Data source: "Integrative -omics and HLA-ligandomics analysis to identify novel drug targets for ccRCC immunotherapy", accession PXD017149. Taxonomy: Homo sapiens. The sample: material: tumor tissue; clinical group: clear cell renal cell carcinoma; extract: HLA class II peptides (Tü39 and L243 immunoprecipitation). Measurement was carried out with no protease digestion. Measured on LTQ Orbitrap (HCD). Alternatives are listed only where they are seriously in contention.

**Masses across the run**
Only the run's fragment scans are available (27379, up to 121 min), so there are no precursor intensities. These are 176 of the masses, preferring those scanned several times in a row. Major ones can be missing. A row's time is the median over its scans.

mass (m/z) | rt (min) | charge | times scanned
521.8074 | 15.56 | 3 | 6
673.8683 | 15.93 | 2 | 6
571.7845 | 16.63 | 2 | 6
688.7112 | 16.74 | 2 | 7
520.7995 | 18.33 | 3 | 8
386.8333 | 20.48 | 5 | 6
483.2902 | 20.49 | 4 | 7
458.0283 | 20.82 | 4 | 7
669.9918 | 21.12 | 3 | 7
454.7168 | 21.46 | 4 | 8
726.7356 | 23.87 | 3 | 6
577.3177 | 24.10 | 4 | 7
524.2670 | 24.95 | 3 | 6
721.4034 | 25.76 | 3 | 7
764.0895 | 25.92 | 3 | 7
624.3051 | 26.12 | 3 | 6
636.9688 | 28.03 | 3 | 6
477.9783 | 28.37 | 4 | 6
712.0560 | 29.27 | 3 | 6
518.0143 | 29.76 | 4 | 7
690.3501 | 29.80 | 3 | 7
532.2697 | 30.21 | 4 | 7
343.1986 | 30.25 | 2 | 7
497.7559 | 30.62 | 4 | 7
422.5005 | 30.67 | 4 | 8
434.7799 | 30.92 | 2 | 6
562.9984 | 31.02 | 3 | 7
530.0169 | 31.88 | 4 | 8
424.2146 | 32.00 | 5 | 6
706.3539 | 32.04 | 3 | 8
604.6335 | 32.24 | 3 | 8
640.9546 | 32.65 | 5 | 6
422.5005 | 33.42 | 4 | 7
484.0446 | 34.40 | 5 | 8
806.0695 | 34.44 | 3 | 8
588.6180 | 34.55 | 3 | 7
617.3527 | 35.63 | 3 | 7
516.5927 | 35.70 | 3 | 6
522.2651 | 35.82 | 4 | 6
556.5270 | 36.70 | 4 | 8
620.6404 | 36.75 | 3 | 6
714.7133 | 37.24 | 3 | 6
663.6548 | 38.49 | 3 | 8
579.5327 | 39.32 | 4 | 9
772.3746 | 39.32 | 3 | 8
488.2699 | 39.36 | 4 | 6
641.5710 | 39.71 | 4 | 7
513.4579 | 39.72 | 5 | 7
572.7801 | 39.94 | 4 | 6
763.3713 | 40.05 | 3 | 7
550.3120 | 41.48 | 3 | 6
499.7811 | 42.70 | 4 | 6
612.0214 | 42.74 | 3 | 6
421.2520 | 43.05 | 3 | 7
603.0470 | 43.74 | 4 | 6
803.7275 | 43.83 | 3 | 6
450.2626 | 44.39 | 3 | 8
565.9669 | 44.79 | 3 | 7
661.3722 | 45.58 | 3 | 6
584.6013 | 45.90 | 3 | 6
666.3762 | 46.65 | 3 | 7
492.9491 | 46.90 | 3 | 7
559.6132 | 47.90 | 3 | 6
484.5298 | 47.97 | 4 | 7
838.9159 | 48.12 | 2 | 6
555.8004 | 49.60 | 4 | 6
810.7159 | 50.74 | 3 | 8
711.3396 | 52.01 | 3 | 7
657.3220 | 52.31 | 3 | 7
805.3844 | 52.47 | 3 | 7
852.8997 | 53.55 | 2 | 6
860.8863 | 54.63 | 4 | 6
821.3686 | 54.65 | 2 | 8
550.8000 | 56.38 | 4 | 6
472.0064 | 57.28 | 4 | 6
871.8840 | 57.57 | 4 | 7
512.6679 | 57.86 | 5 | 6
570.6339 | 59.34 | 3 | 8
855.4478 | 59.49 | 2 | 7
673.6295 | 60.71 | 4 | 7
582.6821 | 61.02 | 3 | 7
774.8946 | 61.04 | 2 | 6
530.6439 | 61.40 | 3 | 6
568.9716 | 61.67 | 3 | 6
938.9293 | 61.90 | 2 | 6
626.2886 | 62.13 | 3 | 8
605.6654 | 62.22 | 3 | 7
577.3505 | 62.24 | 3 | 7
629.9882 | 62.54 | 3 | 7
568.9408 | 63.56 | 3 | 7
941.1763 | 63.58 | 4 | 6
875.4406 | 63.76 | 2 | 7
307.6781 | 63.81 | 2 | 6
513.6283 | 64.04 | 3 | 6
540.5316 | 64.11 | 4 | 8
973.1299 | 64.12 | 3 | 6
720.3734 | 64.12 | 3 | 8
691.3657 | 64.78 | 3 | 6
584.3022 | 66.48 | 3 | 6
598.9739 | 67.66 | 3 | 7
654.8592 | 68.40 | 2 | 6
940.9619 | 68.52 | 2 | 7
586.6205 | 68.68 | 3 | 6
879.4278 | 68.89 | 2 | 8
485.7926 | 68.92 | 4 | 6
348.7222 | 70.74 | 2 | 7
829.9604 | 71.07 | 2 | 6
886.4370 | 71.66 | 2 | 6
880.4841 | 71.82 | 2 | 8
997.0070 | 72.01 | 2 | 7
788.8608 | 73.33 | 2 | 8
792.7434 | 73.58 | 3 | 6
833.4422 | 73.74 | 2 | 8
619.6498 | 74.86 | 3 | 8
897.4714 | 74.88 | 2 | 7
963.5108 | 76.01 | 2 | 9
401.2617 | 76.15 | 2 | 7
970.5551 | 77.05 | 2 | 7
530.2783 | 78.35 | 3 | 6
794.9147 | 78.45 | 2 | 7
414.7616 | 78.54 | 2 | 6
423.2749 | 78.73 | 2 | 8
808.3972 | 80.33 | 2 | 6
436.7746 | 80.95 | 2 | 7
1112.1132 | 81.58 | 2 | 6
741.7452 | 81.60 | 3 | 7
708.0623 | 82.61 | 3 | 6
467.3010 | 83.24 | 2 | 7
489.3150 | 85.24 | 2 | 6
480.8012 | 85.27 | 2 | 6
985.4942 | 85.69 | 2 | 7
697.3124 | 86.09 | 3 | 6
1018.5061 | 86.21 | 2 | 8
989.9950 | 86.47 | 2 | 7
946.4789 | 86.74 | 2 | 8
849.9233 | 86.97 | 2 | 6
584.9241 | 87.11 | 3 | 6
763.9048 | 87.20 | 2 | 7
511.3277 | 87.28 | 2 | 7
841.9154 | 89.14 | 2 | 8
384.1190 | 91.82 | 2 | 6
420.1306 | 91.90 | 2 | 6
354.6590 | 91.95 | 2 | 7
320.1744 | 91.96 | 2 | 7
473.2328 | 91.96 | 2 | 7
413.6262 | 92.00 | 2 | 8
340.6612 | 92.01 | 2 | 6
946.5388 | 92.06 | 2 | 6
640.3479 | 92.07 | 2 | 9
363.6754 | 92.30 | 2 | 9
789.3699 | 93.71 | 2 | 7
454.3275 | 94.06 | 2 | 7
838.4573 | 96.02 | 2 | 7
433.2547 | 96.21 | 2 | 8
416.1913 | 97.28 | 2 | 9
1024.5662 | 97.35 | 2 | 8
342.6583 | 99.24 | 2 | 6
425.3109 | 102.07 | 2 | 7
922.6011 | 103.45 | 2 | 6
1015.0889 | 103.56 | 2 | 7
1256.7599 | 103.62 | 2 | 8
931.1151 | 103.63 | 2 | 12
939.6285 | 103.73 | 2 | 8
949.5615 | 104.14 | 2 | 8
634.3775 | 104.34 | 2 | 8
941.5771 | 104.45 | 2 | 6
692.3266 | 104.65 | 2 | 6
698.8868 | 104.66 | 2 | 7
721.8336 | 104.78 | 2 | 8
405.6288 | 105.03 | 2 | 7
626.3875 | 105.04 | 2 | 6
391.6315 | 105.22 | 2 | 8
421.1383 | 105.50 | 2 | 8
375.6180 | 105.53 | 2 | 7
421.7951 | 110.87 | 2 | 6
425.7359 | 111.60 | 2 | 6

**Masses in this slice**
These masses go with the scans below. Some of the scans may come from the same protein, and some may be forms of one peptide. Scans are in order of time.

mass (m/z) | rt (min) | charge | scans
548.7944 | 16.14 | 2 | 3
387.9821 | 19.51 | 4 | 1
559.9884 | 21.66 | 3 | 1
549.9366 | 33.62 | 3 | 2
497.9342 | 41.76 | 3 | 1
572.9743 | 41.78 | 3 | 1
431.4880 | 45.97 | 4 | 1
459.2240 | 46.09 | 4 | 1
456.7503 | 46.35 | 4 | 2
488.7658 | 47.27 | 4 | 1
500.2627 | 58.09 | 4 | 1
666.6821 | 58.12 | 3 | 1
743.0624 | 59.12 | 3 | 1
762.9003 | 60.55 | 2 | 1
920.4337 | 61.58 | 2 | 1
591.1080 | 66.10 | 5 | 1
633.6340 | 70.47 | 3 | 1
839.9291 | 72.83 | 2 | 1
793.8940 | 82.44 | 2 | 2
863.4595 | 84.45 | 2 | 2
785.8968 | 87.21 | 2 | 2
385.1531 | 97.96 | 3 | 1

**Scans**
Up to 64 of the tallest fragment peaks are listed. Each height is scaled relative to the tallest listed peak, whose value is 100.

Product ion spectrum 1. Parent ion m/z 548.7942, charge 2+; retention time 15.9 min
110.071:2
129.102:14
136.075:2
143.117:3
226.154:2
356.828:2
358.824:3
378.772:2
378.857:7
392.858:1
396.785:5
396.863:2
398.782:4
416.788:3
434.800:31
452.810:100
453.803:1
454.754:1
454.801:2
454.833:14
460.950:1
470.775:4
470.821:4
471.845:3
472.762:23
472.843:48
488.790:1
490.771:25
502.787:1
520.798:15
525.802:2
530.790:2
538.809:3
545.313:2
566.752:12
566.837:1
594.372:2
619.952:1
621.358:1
Peptide call: no reliable match

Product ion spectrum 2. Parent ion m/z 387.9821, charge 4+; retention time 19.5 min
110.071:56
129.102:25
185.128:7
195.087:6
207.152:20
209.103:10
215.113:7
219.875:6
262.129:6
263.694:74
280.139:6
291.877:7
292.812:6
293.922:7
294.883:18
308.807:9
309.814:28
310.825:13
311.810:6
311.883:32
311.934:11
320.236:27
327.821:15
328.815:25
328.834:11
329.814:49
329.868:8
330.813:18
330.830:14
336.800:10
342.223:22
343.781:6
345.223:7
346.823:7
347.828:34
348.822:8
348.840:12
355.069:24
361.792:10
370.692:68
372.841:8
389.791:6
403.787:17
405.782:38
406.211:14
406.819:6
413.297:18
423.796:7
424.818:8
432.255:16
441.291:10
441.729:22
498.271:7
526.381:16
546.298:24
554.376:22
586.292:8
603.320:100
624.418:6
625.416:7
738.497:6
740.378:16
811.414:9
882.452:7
Peptide call: GKRVLIAAHGNSLRG, 99%
Protein: Phosphoglycerate mutase 1 (PGAM1, P18669) (or a close relative)
Fragment annotation: imm H at 110.071, y2-NH3 at 215.113, int. AAH at 280.139, b3 at 342.223, y3 at 345.223, y7^2+ at 370.692, y8^2+ at 406.211, a4 at 413.297, y4 at 432.255, b4 at 441.291, y9^2+ at 441.729, y10^2+ at 498.271, a5 at 526.381, y5 at 546.298, b5 at 554.376, y6-NH3 at 586.292, y6 at 603.320, b7 at 738.497, y7 at 740.378, y8 at 811.414, y9 at 882.452

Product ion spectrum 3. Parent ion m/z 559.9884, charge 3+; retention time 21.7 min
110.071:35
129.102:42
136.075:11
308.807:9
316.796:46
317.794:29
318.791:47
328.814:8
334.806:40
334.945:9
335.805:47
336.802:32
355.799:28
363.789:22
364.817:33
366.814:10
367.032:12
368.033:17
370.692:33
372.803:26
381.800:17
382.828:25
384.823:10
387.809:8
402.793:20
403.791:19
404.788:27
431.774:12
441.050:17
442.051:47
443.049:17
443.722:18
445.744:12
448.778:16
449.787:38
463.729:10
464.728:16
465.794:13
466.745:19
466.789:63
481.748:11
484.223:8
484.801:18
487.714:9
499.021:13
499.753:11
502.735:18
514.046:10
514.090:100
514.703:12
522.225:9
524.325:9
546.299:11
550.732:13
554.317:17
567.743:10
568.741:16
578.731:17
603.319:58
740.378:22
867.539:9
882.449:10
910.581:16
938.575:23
Against scan 2, the neutral mass is about 129.04 Da heavier. The peaks in common include that scan's y5, y6, y7, y7^2+ and y9. Shifted by that mass: that scan's b7 to 867.539 (b8 here).
Peptide call: EGKRVLIAAHGNSLRG, 90%
Protein: Phosphoglycerate mutase 1 (PGAM1, P18669)
Fragment annotation: imm H at 110.071, y7^2+ at 370.692, y5 at 546.299, parent-NH3^3+ at 554.317, y6 at 603.319, y7 at 740.378, b8 at 867.539, y9 at 882.449, a9 at 910.581, b9 at 938.575

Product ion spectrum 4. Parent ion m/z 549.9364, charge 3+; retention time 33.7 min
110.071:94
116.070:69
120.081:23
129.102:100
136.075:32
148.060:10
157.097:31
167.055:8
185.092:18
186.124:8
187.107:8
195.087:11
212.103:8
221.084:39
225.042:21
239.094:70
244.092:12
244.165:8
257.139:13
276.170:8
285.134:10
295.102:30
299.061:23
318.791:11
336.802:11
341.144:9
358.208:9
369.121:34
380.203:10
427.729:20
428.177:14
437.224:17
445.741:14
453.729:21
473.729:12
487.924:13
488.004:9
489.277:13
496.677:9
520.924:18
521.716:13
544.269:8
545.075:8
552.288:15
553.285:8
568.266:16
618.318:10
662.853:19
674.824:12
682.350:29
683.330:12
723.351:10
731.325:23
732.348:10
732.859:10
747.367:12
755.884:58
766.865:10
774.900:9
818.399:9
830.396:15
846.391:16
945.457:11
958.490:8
Peptide call: SPNEFKVYMGHGGKP, 99%
Protein: Cytosolic non-specific dipeptidase (CNDP2, Q96KP4)
Fragment annotation: imm H at 110.071, y1 at 116.070, imm F at 120.081, imm Y at 136.075, a2 at 157.097, b2 at 185.092, y2 at 244.165, int. PNE at 341.144, y4 at 358.208, int. HGGK at 380.203, b4 at 428.177, y14^3+ at 520.924, y6 at 552.288, b10-H2O^2+ at 568.266, y7 at 683.330, y13-H2O^2+ at 723.351, b14^2+ at 766.865, y8 at 846.391, y9 at 945.457

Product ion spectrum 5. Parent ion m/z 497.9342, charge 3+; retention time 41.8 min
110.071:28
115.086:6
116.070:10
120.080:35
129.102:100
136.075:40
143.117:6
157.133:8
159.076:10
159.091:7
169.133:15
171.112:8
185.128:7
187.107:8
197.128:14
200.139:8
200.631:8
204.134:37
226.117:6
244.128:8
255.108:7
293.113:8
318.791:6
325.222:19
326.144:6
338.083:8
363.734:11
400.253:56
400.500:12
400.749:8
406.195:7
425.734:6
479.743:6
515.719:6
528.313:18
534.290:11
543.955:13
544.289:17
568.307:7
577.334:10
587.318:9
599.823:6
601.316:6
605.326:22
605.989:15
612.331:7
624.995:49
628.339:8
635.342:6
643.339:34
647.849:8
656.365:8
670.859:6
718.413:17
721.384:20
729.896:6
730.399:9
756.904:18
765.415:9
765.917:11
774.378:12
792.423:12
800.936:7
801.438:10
Peptide call: IAKYEIMDGAPVKG, 99%
Protein: Vacuolar protein sorting-associated protein 26A (VPS26A, O75436)
Fragment annotation: imm Y at 136.075, a2 at 157.133, b2 at 185.128, y2-NH3 at 187.107, y4^2+ at 200.631, y2 at 204.134, int. GAP at 226.117, int. PVK at 325.222, y4 at 400.253, int. YEI at 406.195, y6 at 528.313, int. KYEI at 534.290, a5 at 577.334, b5-H2O at 587.318, b5 at 605.326, y7 at 643.339, b6 at 718.413, y8 at 774.378

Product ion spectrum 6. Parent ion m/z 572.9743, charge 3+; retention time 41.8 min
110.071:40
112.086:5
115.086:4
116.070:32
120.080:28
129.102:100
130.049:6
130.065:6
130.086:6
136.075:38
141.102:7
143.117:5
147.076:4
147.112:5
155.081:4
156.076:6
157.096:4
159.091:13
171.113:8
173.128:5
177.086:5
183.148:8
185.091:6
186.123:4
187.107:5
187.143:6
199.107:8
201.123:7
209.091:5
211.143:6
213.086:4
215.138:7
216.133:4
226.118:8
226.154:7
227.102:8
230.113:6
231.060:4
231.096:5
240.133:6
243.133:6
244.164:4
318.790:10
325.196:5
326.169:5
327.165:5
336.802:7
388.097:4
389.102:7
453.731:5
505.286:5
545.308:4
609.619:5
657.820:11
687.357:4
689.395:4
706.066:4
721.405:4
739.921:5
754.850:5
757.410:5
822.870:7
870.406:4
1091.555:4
Peptide call: unknown

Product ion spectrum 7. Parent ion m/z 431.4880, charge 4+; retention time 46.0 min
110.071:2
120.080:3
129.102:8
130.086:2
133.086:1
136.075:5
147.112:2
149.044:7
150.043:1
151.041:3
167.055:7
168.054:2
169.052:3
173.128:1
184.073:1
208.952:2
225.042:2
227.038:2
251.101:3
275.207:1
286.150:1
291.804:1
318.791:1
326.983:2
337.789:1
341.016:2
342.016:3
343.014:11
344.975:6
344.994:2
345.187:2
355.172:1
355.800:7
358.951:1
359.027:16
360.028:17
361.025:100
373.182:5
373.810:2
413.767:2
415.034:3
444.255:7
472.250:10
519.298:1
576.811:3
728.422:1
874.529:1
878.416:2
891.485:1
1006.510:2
Peptide call: RESVVDYCNRLLKK, 90%
Protein: Translocation protein SEC62 (SEC62, Q99442)
Fragment annotation: y1-H2O at 129.102, y1-NH3 at 130.086, imm Y at 136.075, y1 at 147.112, y2 at 275.207, b2 at 286.150, a3 at 345.187, b3-H2O at 355.172, b3 at 373.182, a4 at 444.255, b4 at 472.250, y8^2+ at 519.298, y9^2+ at 576.811, y7 at 874.529

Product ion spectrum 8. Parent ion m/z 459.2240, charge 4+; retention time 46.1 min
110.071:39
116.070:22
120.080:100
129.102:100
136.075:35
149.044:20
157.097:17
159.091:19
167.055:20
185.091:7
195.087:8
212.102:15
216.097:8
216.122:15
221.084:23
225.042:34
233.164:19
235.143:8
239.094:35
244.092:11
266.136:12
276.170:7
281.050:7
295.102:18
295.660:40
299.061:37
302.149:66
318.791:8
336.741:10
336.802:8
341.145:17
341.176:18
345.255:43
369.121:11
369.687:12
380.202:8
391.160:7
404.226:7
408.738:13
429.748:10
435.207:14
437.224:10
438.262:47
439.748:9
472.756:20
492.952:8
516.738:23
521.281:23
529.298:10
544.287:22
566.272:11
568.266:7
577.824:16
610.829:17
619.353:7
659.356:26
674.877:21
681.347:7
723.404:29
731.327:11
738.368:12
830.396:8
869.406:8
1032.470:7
Compared with scan 4, this peptide measures about 186.08 Da heavier. Shared peaks include scan 4's b2. Shifted by that mass: scan 4's y1 to 302.149 (y2 here), y4 to 544.287 (y5 here), y6 to 738.368 (y7 here), y7 to 869.406 (y8 here), y8 to 1032.470 (y9 here).
Peptide call: SPNEFKVYMGHGGKPW, 99%
Protein: Cytosolic non-specific dipeptidase (CNDP2, Q96KP4)
Fragment annotation: imm H at 110.071, imm F at 120.080, imm Y at 136.075, a2 at 157.097, imm W at 159.091, b2 at 185.091, y2 at 302.149, int. PNE at 341.145, y6^2+ at 341.176, y7^2+ at 369.687, int. HGGK at 380.202, int. NEF at 391.160, y8^2+ at 435.207, y9^2+ at 516.738, y5 at 544.287, y10^2+ at 566.272, b10-H2O^2+ at 568.266, y6 at 681.347, y7 at 738.368, y8 at 869.406, y9 at 1032.470

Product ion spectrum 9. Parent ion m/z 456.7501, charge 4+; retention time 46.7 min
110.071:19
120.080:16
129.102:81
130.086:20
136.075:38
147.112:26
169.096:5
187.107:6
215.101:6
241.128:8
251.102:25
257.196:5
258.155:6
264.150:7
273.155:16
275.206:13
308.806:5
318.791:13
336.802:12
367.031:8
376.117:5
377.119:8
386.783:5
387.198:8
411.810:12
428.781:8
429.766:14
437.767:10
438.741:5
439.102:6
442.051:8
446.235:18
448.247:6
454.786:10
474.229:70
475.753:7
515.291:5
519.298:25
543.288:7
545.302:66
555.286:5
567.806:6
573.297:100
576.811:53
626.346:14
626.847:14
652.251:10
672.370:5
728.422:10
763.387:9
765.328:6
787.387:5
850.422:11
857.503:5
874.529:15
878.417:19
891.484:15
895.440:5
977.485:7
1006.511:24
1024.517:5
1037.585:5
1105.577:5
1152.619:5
Compared with scan 7, this peptide measures about 101.05 Da heavier. Recurring here: scan 7's y1, y2, y7, y8^2+ and y9^2+. Shifted by that mass: scan 7's b2 to 387.198 (b3 here), b3 to 474.229 (b4 here), b4 to 573.297 (b5 here).
Peptide call: TRESVVDYCNRLLKK, 99%
Protein: Translocation protein SEC62 (SEC62, Q99442)
Fragment annotation: y1-H2O at 129.102, y1-NH3 at 130.086, imm Y at 136.075, y1 at 147.112, int. SV-H2O at 169.096, int. SV at 187.107, int. VD at 215.101, b2-NH3 at 241.128, y2-H2O at 257.196, b2 at 258.155, y2 at 275.206, b3 at 387.198, y7^2+ at 437.767, a4 at 446.235, b4 at 474.229, y8^2+ at 519.298, a5 at 545.302, b5-H2O at 555.286, y9-H2O^2+ at 567.806, b5 at 573.297, y9^2+ at 576.811, y10^2+ at 626.346, y10^2+ M+1 at 626.847, b6 at 672.370, b7 at 787.387, y7-NH3 at 857.503, y7 at 874.529, y8 at 1037.585, y9 at 1152.619

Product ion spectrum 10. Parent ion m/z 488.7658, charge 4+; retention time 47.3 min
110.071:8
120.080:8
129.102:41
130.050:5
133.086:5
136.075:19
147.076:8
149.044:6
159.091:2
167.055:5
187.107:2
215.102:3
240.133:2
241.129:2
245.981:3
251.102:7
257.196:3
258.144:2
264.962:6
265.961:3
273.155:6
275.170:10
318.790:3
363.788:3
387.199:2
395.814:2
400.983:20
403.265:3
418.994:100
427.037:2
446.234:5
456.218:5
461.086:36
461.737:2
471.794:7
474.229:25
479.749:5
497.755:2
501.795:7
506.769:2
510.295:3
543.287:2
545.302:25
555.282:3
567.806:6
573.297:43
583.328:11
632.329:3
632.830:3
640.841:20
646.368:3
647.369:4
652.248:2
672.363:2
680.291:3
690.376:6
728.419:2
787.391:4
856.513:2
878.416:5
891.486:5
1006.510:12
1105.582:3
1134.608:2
Compared with scan 9, the neutral mass is about 128.06 Da heavier. Recurring here: scan 9's b3, b4, b5, b6 and b7. Shifted by that mass, divided by the ion's charge: that scan's y1 to 275.170 (y2 here), y2 to 403.265 (y3 here), y7^2+ to 501.795 (y8^2+ here), y8^2+ to 583.328 (y9^2+ here), y9^2+ to 640.841 (y10^2+ here).
Peptide call: TRESVVDYCNRLLKKQ, 99%
Protein: Translocation protein SEC62 (SEC62, Q99442)
Fragment annotation: y1-NH3 at 130.050, imm Y at 136.075, y1 at 147.076, b2-NH3 at 241.129, y2-NH3 at 258.144, y2 at 275.170, b3 at 387.199, y3 at 403.265, a4 at 446.234, b4-H2O at 456.218, b4 at 474.229, y8^2+ at 501.795, a5 at 545.302, b5-H2O at 555.282, b5 at 573.297, y9^2+ at 583.328, y10-NH3^2+ at 632.329, y10-NH3^2+ M+1 at 632.830, y10^2+ at 640.841, b6 at 672.363, y11^2+ at 690.376, b7 at 787.391

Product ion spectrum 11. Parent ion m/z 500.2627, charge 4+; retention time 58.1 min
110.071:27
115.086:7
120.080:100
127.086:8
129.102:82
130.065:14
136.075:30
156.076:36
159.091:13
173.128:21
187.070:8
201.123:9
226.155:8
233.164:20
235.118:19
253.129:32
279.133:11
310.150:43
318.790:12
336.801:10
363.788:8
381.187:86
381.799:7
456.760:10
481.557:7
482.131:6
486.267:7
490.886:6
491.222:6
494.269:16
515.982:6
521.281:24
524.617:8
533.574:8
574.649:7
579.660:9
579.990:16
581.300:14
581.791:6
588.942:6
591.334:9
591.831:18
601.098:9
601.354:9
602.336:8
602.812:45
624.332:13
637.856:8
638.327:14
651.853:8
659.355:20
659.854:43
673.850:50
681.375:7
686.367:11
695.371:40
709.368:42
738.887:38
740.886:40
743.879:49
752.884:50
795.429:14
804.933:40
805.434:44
Peptide call: DGSLWRYRAGLAASLAGPH, 99%
Protein: Extracellular superoxide dismutase [Cu-Zn] (SOD3, P08294)
Fragment annotation: imm H at 110.071, imm Y at 136.075, y1 at 156.076, imm W at 159.091, y2-H2O at 235.118, y2 at 253.129, y3 at 310.150, y4 at 381.187, y5 at 494.269, y6 at 581.300, b10^2+ at 581.791, b11^2+ at 638.327, b12^2+ at 673.850, b13^2+ at 709.368, b14-H2O^2+ at 743.879, b14^2+ at 752.884

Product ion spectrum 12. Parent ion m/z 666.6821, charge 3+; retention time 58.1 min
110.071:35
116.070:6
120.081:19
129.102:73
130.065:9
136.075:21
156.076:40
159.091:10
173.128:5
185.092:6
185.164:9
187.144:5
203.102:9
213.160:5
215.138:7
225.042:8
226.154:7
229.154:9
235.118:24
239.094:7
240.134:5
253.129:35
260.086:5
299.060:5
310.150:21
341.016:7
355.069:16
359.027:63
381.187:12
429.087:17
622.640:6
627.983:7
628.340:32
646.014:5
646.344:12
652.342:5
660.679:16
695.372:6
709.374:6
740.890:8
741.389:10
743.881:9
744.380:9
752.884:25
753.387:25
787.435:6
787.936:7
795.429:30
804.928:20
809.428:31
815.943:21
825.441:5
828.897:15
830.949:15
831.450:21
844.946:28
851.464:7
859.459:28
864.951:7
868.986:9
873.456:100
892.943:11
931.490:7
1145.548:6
The same neutral mass as scan 11, in a different charge state and at about the same time. Recurring here: that scan's b13^2+, b14^2+, y1, y2, y3 and y4.
Peptide call: DGSLWRYRAGLAASLAGPH, 90%
Protein: Extracellular superoxide dismutase [Cu-Zn] (SOD3, P08294)
Fragment annotation: imm H at 110.071, imm Y at 136.075, y1 at 156.076, imm W at 159.091, y2-H2O at 235.118, y2 at 253.129, b3 at 260.086, y3 at 310.150, y4 at 381.187, y18^3+ at 628.340, y7 at 652.342, parent-H2O^3+ at 660.679, b13^2+ at 709.374, b14-H2O^2+ at 743.881, b14-H2O^2+ M+1 at 744.380, b14^2+ at 752.884, b14^2+ M+1 at 753.387, y15-NH3^2+ at 804.928, b15^2+ at 809.428, b16^2+ at 844.946, b17-NH3^2+ at 864.951, b17^2+ at 873.456, b10-NH3 at 1145.548

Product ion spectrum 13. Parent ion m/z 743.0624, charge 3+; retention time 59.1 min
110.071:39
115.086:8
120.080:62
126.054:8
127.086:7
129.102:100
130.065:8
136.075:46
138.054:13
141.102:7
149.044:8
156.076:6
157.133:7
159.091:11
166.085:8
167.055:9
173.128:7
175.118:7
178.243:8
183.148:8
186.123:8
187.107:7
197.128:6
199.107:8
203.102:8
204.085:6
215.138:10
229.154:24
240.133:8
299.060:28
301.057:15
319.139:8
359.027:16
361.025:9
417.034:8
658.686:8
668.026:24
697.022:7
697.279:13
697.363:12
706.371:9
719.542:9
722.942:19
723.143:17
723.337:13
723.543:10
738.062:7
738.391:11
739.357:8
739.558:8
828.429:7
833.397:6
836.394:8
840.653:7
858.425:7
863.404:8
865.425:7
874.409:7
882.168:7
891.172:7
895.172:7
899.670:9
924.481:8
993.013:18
Peptide call: no confident match

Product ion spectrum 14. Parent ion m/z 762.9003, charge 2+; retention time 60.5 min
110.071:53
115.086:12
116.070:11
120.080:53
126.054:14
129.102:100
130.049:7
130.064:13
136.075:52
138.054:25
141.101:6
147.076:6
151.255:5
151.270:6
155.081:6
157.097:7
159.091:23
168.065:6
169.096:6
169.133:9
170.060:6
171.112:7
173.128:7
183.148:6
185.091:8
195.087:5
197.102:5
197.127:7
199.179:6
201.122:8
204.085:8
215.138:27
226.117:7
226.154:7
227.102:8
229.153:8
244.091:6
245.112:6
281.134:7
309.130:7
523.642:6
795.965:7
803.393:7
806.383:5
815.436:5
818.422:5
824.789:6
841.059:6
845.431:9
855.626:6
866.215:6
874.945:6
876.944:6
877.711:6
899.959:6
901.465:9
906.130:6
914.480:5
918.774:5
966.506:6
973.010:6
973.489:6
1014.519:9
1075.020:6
Peptide call: KDIQVPVCPLCNVP, 30%; alternatively none of these, 70%
Protein: AN1-type zinc finger protein 2B (ZFAND2B, Q8WV99), if the peptide is right
Fragment annotation: y1 at 116.070, y2-H2O at 197.127, y2 at 215.138, b2-H2O at 226.117, b2-NH3 at 227.102

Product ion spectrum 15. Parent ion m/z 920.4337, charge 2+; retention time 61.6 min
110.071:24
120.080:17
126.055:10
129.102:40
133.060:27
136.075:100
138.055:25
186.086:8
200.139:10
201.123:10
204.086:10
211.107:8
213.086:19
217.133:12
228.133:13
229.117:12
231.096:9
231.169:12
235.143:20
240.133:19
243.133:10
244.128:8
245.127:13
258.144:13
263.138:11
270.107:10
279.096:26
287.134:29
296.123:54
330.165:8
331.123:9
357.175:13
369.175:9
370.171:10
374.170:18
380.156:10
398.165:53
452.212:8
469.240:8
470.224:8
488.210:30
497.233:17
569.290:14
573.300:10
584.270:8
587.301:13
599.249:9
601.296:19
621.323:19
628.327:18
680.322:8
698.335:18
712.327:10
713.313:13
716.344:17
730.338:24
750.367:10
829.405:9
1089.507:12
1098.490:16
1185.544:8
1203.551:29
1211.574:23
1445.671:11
Peptide call: EKTEVEPFENIEVYN, 99%
Protein: Ectonucleotide pyrophosphatase/phosphodiesterase family member 3 (ENPP3, O14638)
Fragment annotation: imm F at 120.080, y1 at 133.060, imm Y at 136.075, b2-H2O at 240.133, b2 at 258.144, y2-NH3 at 279.096, y2 at 296.123, int. TEV at 330.165, int. ENI at 357.175, int. EPF at 374.170, b4-H2O at 470.224, int. PFEN at 488.210, b5-H2O at 569.290, b5 at 587.301, int. PFENI at 601.296, b6-H2O at 698.335, b6 at 716.344, int. PFENIE at 730.338, b9 at 1089.507, b10-H2O at 1185.544, b10 at 1203.551, b12 at 1445.671

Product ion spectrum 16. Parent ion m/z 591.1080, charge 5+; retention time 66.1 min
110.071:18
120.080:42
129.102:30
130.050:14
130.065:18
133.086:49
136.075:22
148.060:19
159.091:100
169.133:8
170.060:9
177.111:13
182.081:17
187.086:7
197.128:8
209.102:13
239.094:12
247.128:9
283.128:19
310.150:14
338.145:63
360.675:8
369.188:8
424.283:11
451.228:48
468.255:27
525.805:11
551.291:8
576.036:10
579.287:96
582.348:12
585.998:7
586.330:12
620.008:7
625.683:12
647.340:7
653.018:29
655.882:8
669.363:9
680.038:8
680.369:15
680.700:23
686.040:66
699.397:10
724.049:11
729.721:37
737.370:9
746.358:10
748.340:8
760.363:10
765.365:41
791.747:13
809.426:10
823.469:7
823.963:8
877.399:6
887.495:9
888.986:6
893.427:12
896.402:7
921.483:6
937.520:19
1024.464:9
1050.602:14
Peptide call: [+42.0106]-SAHLQWMVVRNCSSFLIKRNKQTY, 99%
Protein: Large ribosomal subunit protein eL28 (RPL28, P46779)
Fragment annotation: imm H at 110.071, imm F at 120.080, b1 at 130.050, imm Y at 136.075, imm W at 159.091, y1 at 182.081, int. AH at 209.102, y2 at 283.128, a3 at 310.150, b3 at 338.145, b4 at 451.228, y8^2+ at 525.805, a5 at 551.291, b5 at 579.287, y9^2+ at 582.348, y16^3+ at 653.018, y10^2+ at 655.882, y17^3+ at 686.040, y11^2+ at 699.397, y18^3+ at 729.721, a6 at 737.370, b6-NH3 at 748.340, b6 at 765.365, y19^3+ at 791.747, y6 at 809.426, b7 at 896.402, y7 at 937.520, y8 at 1050.602

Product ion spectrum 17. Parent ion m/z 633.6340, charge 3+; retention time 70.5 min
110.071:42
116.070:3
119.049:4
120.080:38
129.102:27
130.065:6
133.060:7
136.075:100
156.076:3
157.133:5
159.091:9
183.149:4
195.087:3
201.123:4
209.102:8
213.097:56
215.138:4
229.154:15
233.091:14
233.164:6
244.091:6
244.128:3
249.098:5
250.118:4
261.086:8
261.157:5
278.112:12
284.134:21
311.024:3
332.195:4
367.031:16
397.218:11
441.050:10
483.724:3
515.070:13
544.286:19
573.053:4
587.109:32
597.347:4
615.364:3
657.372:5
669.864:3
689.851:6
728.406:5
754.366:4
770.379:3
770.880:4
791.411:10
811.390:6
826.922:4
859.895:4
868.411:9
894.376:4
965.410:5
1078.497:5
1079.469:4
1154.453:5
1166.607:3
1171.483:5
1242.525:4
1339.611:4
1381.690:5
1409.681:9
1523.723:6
Peptide call: YNNEFRSMEAIFLAHG, 99%
Protein: Ectonucleotide pyrophosphatase/phosphodiesterase family member 3 (ENPP3, O14638)
Fragment annotation: imm H at 110.071, imm F at 120.080, imm Y at 136.075, y2-H2O at 195.087, int. AH at 209.102, y2 at 213.097, int. IF-CO at 233.164, int. NE at 244.091, a2 at 250.118, b2-NH3 at 261.086, int. IF at 261.157, b2 at 278.112, y3 at 284.134, int. AIF at 332.195, y4 at 397.218, y5 at 544.286, y6 at 657.372, y12^2+ at 689.851, y7 at 728.406, y13^2+ at 754.366, y14^2+ at 811.390, y15-NH3^2+ at 859.895, y15^2+ at 868.411, b7-NH3 at 894.376, b9-NH3 at 1154.453, b9 at 1171.483, b10 at 1242.525

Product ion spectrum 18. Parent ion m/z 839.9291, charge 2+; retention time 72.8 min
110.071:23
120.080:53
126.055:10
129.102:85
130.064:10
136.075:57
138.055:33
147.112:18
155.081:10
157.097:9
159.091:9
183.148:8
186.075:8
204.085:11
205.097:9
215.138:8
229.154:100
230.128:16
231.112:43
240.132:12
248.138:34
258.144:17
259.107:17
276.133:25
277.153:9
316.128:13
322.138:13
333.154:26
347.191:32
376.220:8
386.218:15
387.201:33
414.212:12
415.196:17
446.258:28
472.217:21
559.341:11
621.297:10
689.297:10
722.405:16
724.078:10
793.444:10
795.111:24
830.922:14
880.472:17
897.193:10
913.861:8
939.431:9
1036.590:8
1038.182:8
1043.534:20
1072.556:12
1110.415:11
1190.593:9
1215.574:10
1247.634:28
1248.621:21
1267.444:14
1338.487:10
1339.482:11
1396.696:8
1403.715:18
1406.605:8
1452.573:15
Peptide call: QFGVGFYSAYLVAEK, 99%
Protein: Heat shock protein HSP 90-alpha (HSP90AA1, P07900) (or a close relative)
Fragment annotation: imm F at 120.080, y1-H2O at 129.102, imm Y at 136.075, y1 at 147.112, int. GV at 157.097, int. FG at 205.097, a2 at 248.138, y2-H2O at 258.144, b2-NH3 at 259.107, b2 at 276.133, int. YL at 277.153, b3-NH3 at 316.128, int. YSA at 322.138, b3 at 333.154, y3 at 347.191, int. YLV at 376.220, b4-H2O at 414.212, b4-NH3 at 415.196, y4 at 446.258, b5-NH3 at 472.217, y5 at 559.341, y6 at 722.405, y7 at 793.444, parent-H2O^2+ at 830.922, y8 at 880.472, b9-H2O at 939.431, y9 at 1043.534, y10 at 1190.593, b11-H2O at 1215.574, y11 at 1247.634

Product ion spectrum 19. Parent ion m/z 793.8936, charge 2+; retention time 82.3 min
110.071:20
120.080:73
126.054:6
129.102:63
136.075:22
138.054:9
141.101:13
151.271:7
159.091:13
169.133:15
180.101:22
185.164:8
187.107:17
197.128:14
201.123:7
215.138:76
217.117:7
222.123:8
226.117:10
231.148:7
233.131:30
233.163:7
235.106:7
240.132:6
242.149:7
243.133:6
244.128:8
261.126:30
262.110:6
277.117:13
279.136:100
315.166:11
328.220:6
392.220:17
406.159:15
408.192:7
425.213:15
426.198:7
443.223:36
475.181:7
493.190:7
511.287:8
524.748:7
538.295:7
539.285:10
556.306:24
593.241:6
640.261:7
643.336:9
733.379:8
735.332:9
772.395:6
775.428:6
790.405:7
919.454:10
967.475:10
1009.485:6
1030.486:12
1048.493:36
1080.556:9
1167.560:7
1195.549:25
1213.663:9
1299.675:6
Peptide call: ADKQLSFEEFIM[+15.9949]L, 99%
Protein: Protein S100-A9 (S100A9, P06702)
Fragment annotation: imm F at 120.080, int. LS at 201.123, y2-CH4SO at 215.138, int. SF at 235.106, int. QL at 242.149, int. DK at 244.128, y2-H2O at 261.126, int. FE at 277.117, y2 at 279.136, b3 at 315.166, y3-CH4SO at 328.220, y3 at 392.220, int. FEE at 406.159, int. FIM[+15.9949] at 408.192, b4-H2O at 425.213, b4-NH3 at 426.198, b4 at 443.223, int. SFEE at 493.190, b9^2+ at 524.748, b5-H2O at 538.295, y4 at 539.285, b5 at 556.306, b6 at 643.336, b7-H2O at 772.395, b7 at 790.405, b8 at 919.454, y8-CH4SO at 967.475, b9-H2O at 1030.486, b9 at 1048.493, y9-CH4SO at 1080.556, a10 at 1167.560, b10 at 1195.549

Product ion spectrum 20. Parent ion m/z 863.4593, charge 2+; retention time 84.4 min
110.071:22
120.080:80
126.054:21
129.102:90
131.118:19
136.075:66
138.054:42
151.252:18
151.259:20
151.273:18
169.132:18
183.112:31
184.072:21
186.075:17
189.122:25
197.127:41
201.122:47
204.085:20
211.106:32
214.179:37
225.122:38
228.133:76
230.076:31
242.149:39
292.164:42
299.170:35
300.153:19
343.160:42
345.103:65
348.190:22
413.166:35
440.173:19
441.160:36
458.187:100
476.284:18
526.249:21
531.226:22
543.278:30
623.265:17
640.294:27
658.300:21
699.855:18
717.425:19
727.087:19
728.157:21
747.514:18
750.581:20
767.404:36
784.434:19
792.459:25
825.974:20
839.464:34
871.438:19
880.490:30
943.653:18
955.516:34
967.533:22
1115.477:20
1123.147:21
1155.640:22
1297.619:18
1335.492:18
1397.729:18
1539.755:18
Peptide call: LNDDISLYKSFLQLG, 99%
Protein: V-type proton ATPase 16 kDa proteolipid subunit c (ATP6V0C, P27449)
Fragment annotation: imm F at 120.080, imm Y at 136.075, y2 at 189.122, b2-NH3 at 211.106, b2 at 228.133, y3-H2O at 299.170, y3-NH3 at 300.153, b3 at 343.160, int. NDD at 345.103, int. SFL at 348.190, b4-H2O at 440.173, b4-NH3 at 441.160, b4 at 458.187, int. KSFL at 476.284, b6-H2O at 640.294, b6 at 658.300, y7 at 792.459, y8 at 955.516, y10 at 1155.640

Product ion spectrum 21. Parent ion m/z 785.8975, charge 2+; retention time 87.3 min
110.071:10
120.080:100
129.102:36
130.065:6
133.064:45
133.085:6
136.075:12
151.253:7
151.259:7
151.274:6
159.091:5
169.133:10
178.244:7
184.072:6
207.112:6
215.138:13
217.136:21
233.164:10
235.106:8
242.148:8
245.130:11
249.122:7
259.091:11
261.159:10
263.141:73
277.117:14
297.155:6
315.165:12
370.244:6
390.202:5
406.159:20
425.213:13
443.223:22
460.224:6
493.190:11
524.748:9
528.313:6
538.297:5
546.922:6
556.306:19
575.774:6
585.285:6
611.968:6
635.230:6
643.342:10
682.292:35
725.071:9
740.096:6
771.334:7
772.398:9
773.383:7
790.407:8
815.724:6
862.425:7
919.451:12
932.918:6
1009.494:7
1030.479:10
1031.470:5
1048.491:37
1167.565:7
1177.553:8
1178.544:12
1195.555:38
Relative to scan 19, this peptide measures about 15.99 Da lighter. Shared peaks include that scan's b4, b5, b6, b7, b8, b9, b9^2+ and b10. Shifted by that mass: scan 19's y2 to 263.141.
Peptide call: ADKQLSFEEFIML, 99%
Protein: Protein S100-A9 (S100A9, P06702)
Fragment annotation: imm F at 120.080, int. SF-CO at 207.112, int. FI-CO at 233.164, int. SF at 235.106, int. QL at 242.148, y2-H2O at 245.130, int. FE-CO at 249.122, int. EE at 259.091, int. FI at 261.159, y2 at 263.141, int. FE at 277.117, b3-H2O at 297.155, b3 at 315.165, int. KQL at 370.244, int. EFI at 390.202, int. FEE at 406.159, b4-H2O at 425.213, b4 at 443.223, b8^2+ at 460.224, int. SFEE at 493.190, b9^2+ at 524.748, a5 at 528.313, b5-H2O at 538.297, b5 at 556.306, b6 at 643.342, b7-H2O at 772.398, b7-NH3 at 773.383, b7 at 790.407, b8 at 919.451, b9-H2O at 1030.479, b9-NH3 at 1031.470, b9 at 1048.491, a10 at 1167.565, b10-H2O at 1177.553, b10 at 1195.555

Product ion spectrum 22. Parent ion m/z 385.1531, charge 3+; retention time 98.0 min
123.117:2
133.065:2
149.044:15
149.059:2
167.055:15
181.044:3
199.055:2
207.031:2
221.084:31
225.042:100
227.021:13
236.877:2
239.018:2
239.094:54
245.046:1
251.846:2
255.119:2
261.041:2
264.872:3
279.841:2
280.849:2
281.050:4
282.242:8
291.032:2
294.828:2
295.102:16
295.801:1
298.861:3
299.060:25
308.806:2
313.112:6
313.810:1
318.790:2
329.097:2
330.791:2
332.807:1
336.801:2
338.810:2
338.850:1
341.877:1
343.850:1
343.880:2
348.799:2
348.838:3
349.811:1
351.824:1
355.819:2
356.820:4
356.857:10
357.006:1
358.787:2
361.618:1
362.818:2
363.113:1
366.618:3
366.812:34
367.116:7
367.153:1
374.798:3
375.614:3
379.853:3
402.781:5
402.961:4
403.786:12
Peptide call: no reliable match

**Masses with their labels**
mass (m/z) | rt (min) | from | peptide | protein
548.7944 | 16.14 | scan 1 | no label | -
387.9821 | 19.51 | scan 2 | GKRVLIAAHGNSLRG | PGAM1 (or a close relative)
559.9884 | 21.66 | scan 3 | EGKRVLIAAHGNSLRG | PGAM1
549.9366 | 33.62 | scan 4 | SPNEFKVYMGHGGKP | CNDP2
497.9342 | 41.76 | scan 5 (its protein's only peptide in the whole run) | IAKYEIMDGAPVKG | VPS26A (rests on one peptide)
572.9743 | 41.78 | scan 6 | no label | -
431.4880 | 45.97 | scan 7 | RESVVDYCNRLLKK | SEC62
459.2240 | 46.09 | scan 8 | SPNEFKVYMGHGGKPW | CNDP2
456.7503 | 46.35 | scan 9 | TRESVVDYCNRLLKK | SEC62
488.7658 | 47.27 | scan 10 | TRESVVDYCNRLLKKQ | SEC62
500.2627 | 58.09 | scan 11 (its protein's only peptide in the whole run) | DGSLWRYRAGLAASLAGPH | SOD3 (rests on one peptide)
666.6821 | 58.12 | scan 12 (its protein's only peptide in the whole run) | DGSLWRYRAGLAASLAGPH | SOD3 (rests on one peptide)
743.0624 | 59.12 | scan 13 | no label | -
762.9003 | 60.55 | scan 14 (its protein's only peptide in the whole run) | KDIQVPVCPLCNVP (only a guess) | ZFAND2B, if the peptide is right (rests on one peptide)
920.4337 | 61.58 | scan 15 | EKTEVEPFENIEVYN | ENPP3
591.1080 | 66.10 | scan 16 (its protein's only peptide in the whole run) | [+42.0106]-SAHLQWMVVRNCSSFLIKRNKQTY | RPL28 (rests on one peptide)
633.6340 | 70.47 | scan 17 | YNNEFRSMEAIFLAHG | ENPP3
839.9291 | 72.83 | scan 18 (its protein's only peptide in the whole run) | QFGVGFYSAYLVAEK | HSP90AA1 (or a close relative) (rests on one peptide)
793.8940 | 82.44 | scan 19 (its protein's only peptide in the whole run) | ADKQLSFEEFIM[+15.9949]L | S100A9 (rests on one peptide)
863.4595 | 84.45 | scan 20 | LNDDISLYKSFLQLG | ATP6V0C
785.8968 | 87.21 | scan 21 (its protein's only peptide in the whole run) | ADKQLSFEEFIML | S100A9 (rests on one peptide)
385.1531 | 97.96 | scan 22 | no label | -

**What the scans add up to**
- Scans 2 and 3: 2 peptides of Phosphoglycerate mutase 1 (PGAM1, P18669). These scans cover residues 177-192 of its 254 residues. 1 of the peptides could also come from a close relative.
- Scans 4 and 8: 2 peptides of Cytosolic non-specific dipeptidase (CNDP2, Q96KP4). These scans cover residues 370-385 of its 475 residues.
- Scans 7, 9 and 10: 3 peptides of Translocation protein SEC62 (SEC62, Q99442). These scans cover residues 74-89 of its 399 residues.
- Scans 15 and 17: 2 peptides of Ectonucleotide pyrophosphatase/phosphodiesterase family member 3 (ENPP3, O14638). These scans cover residues 485-500 and 505-519 of its 875 residues.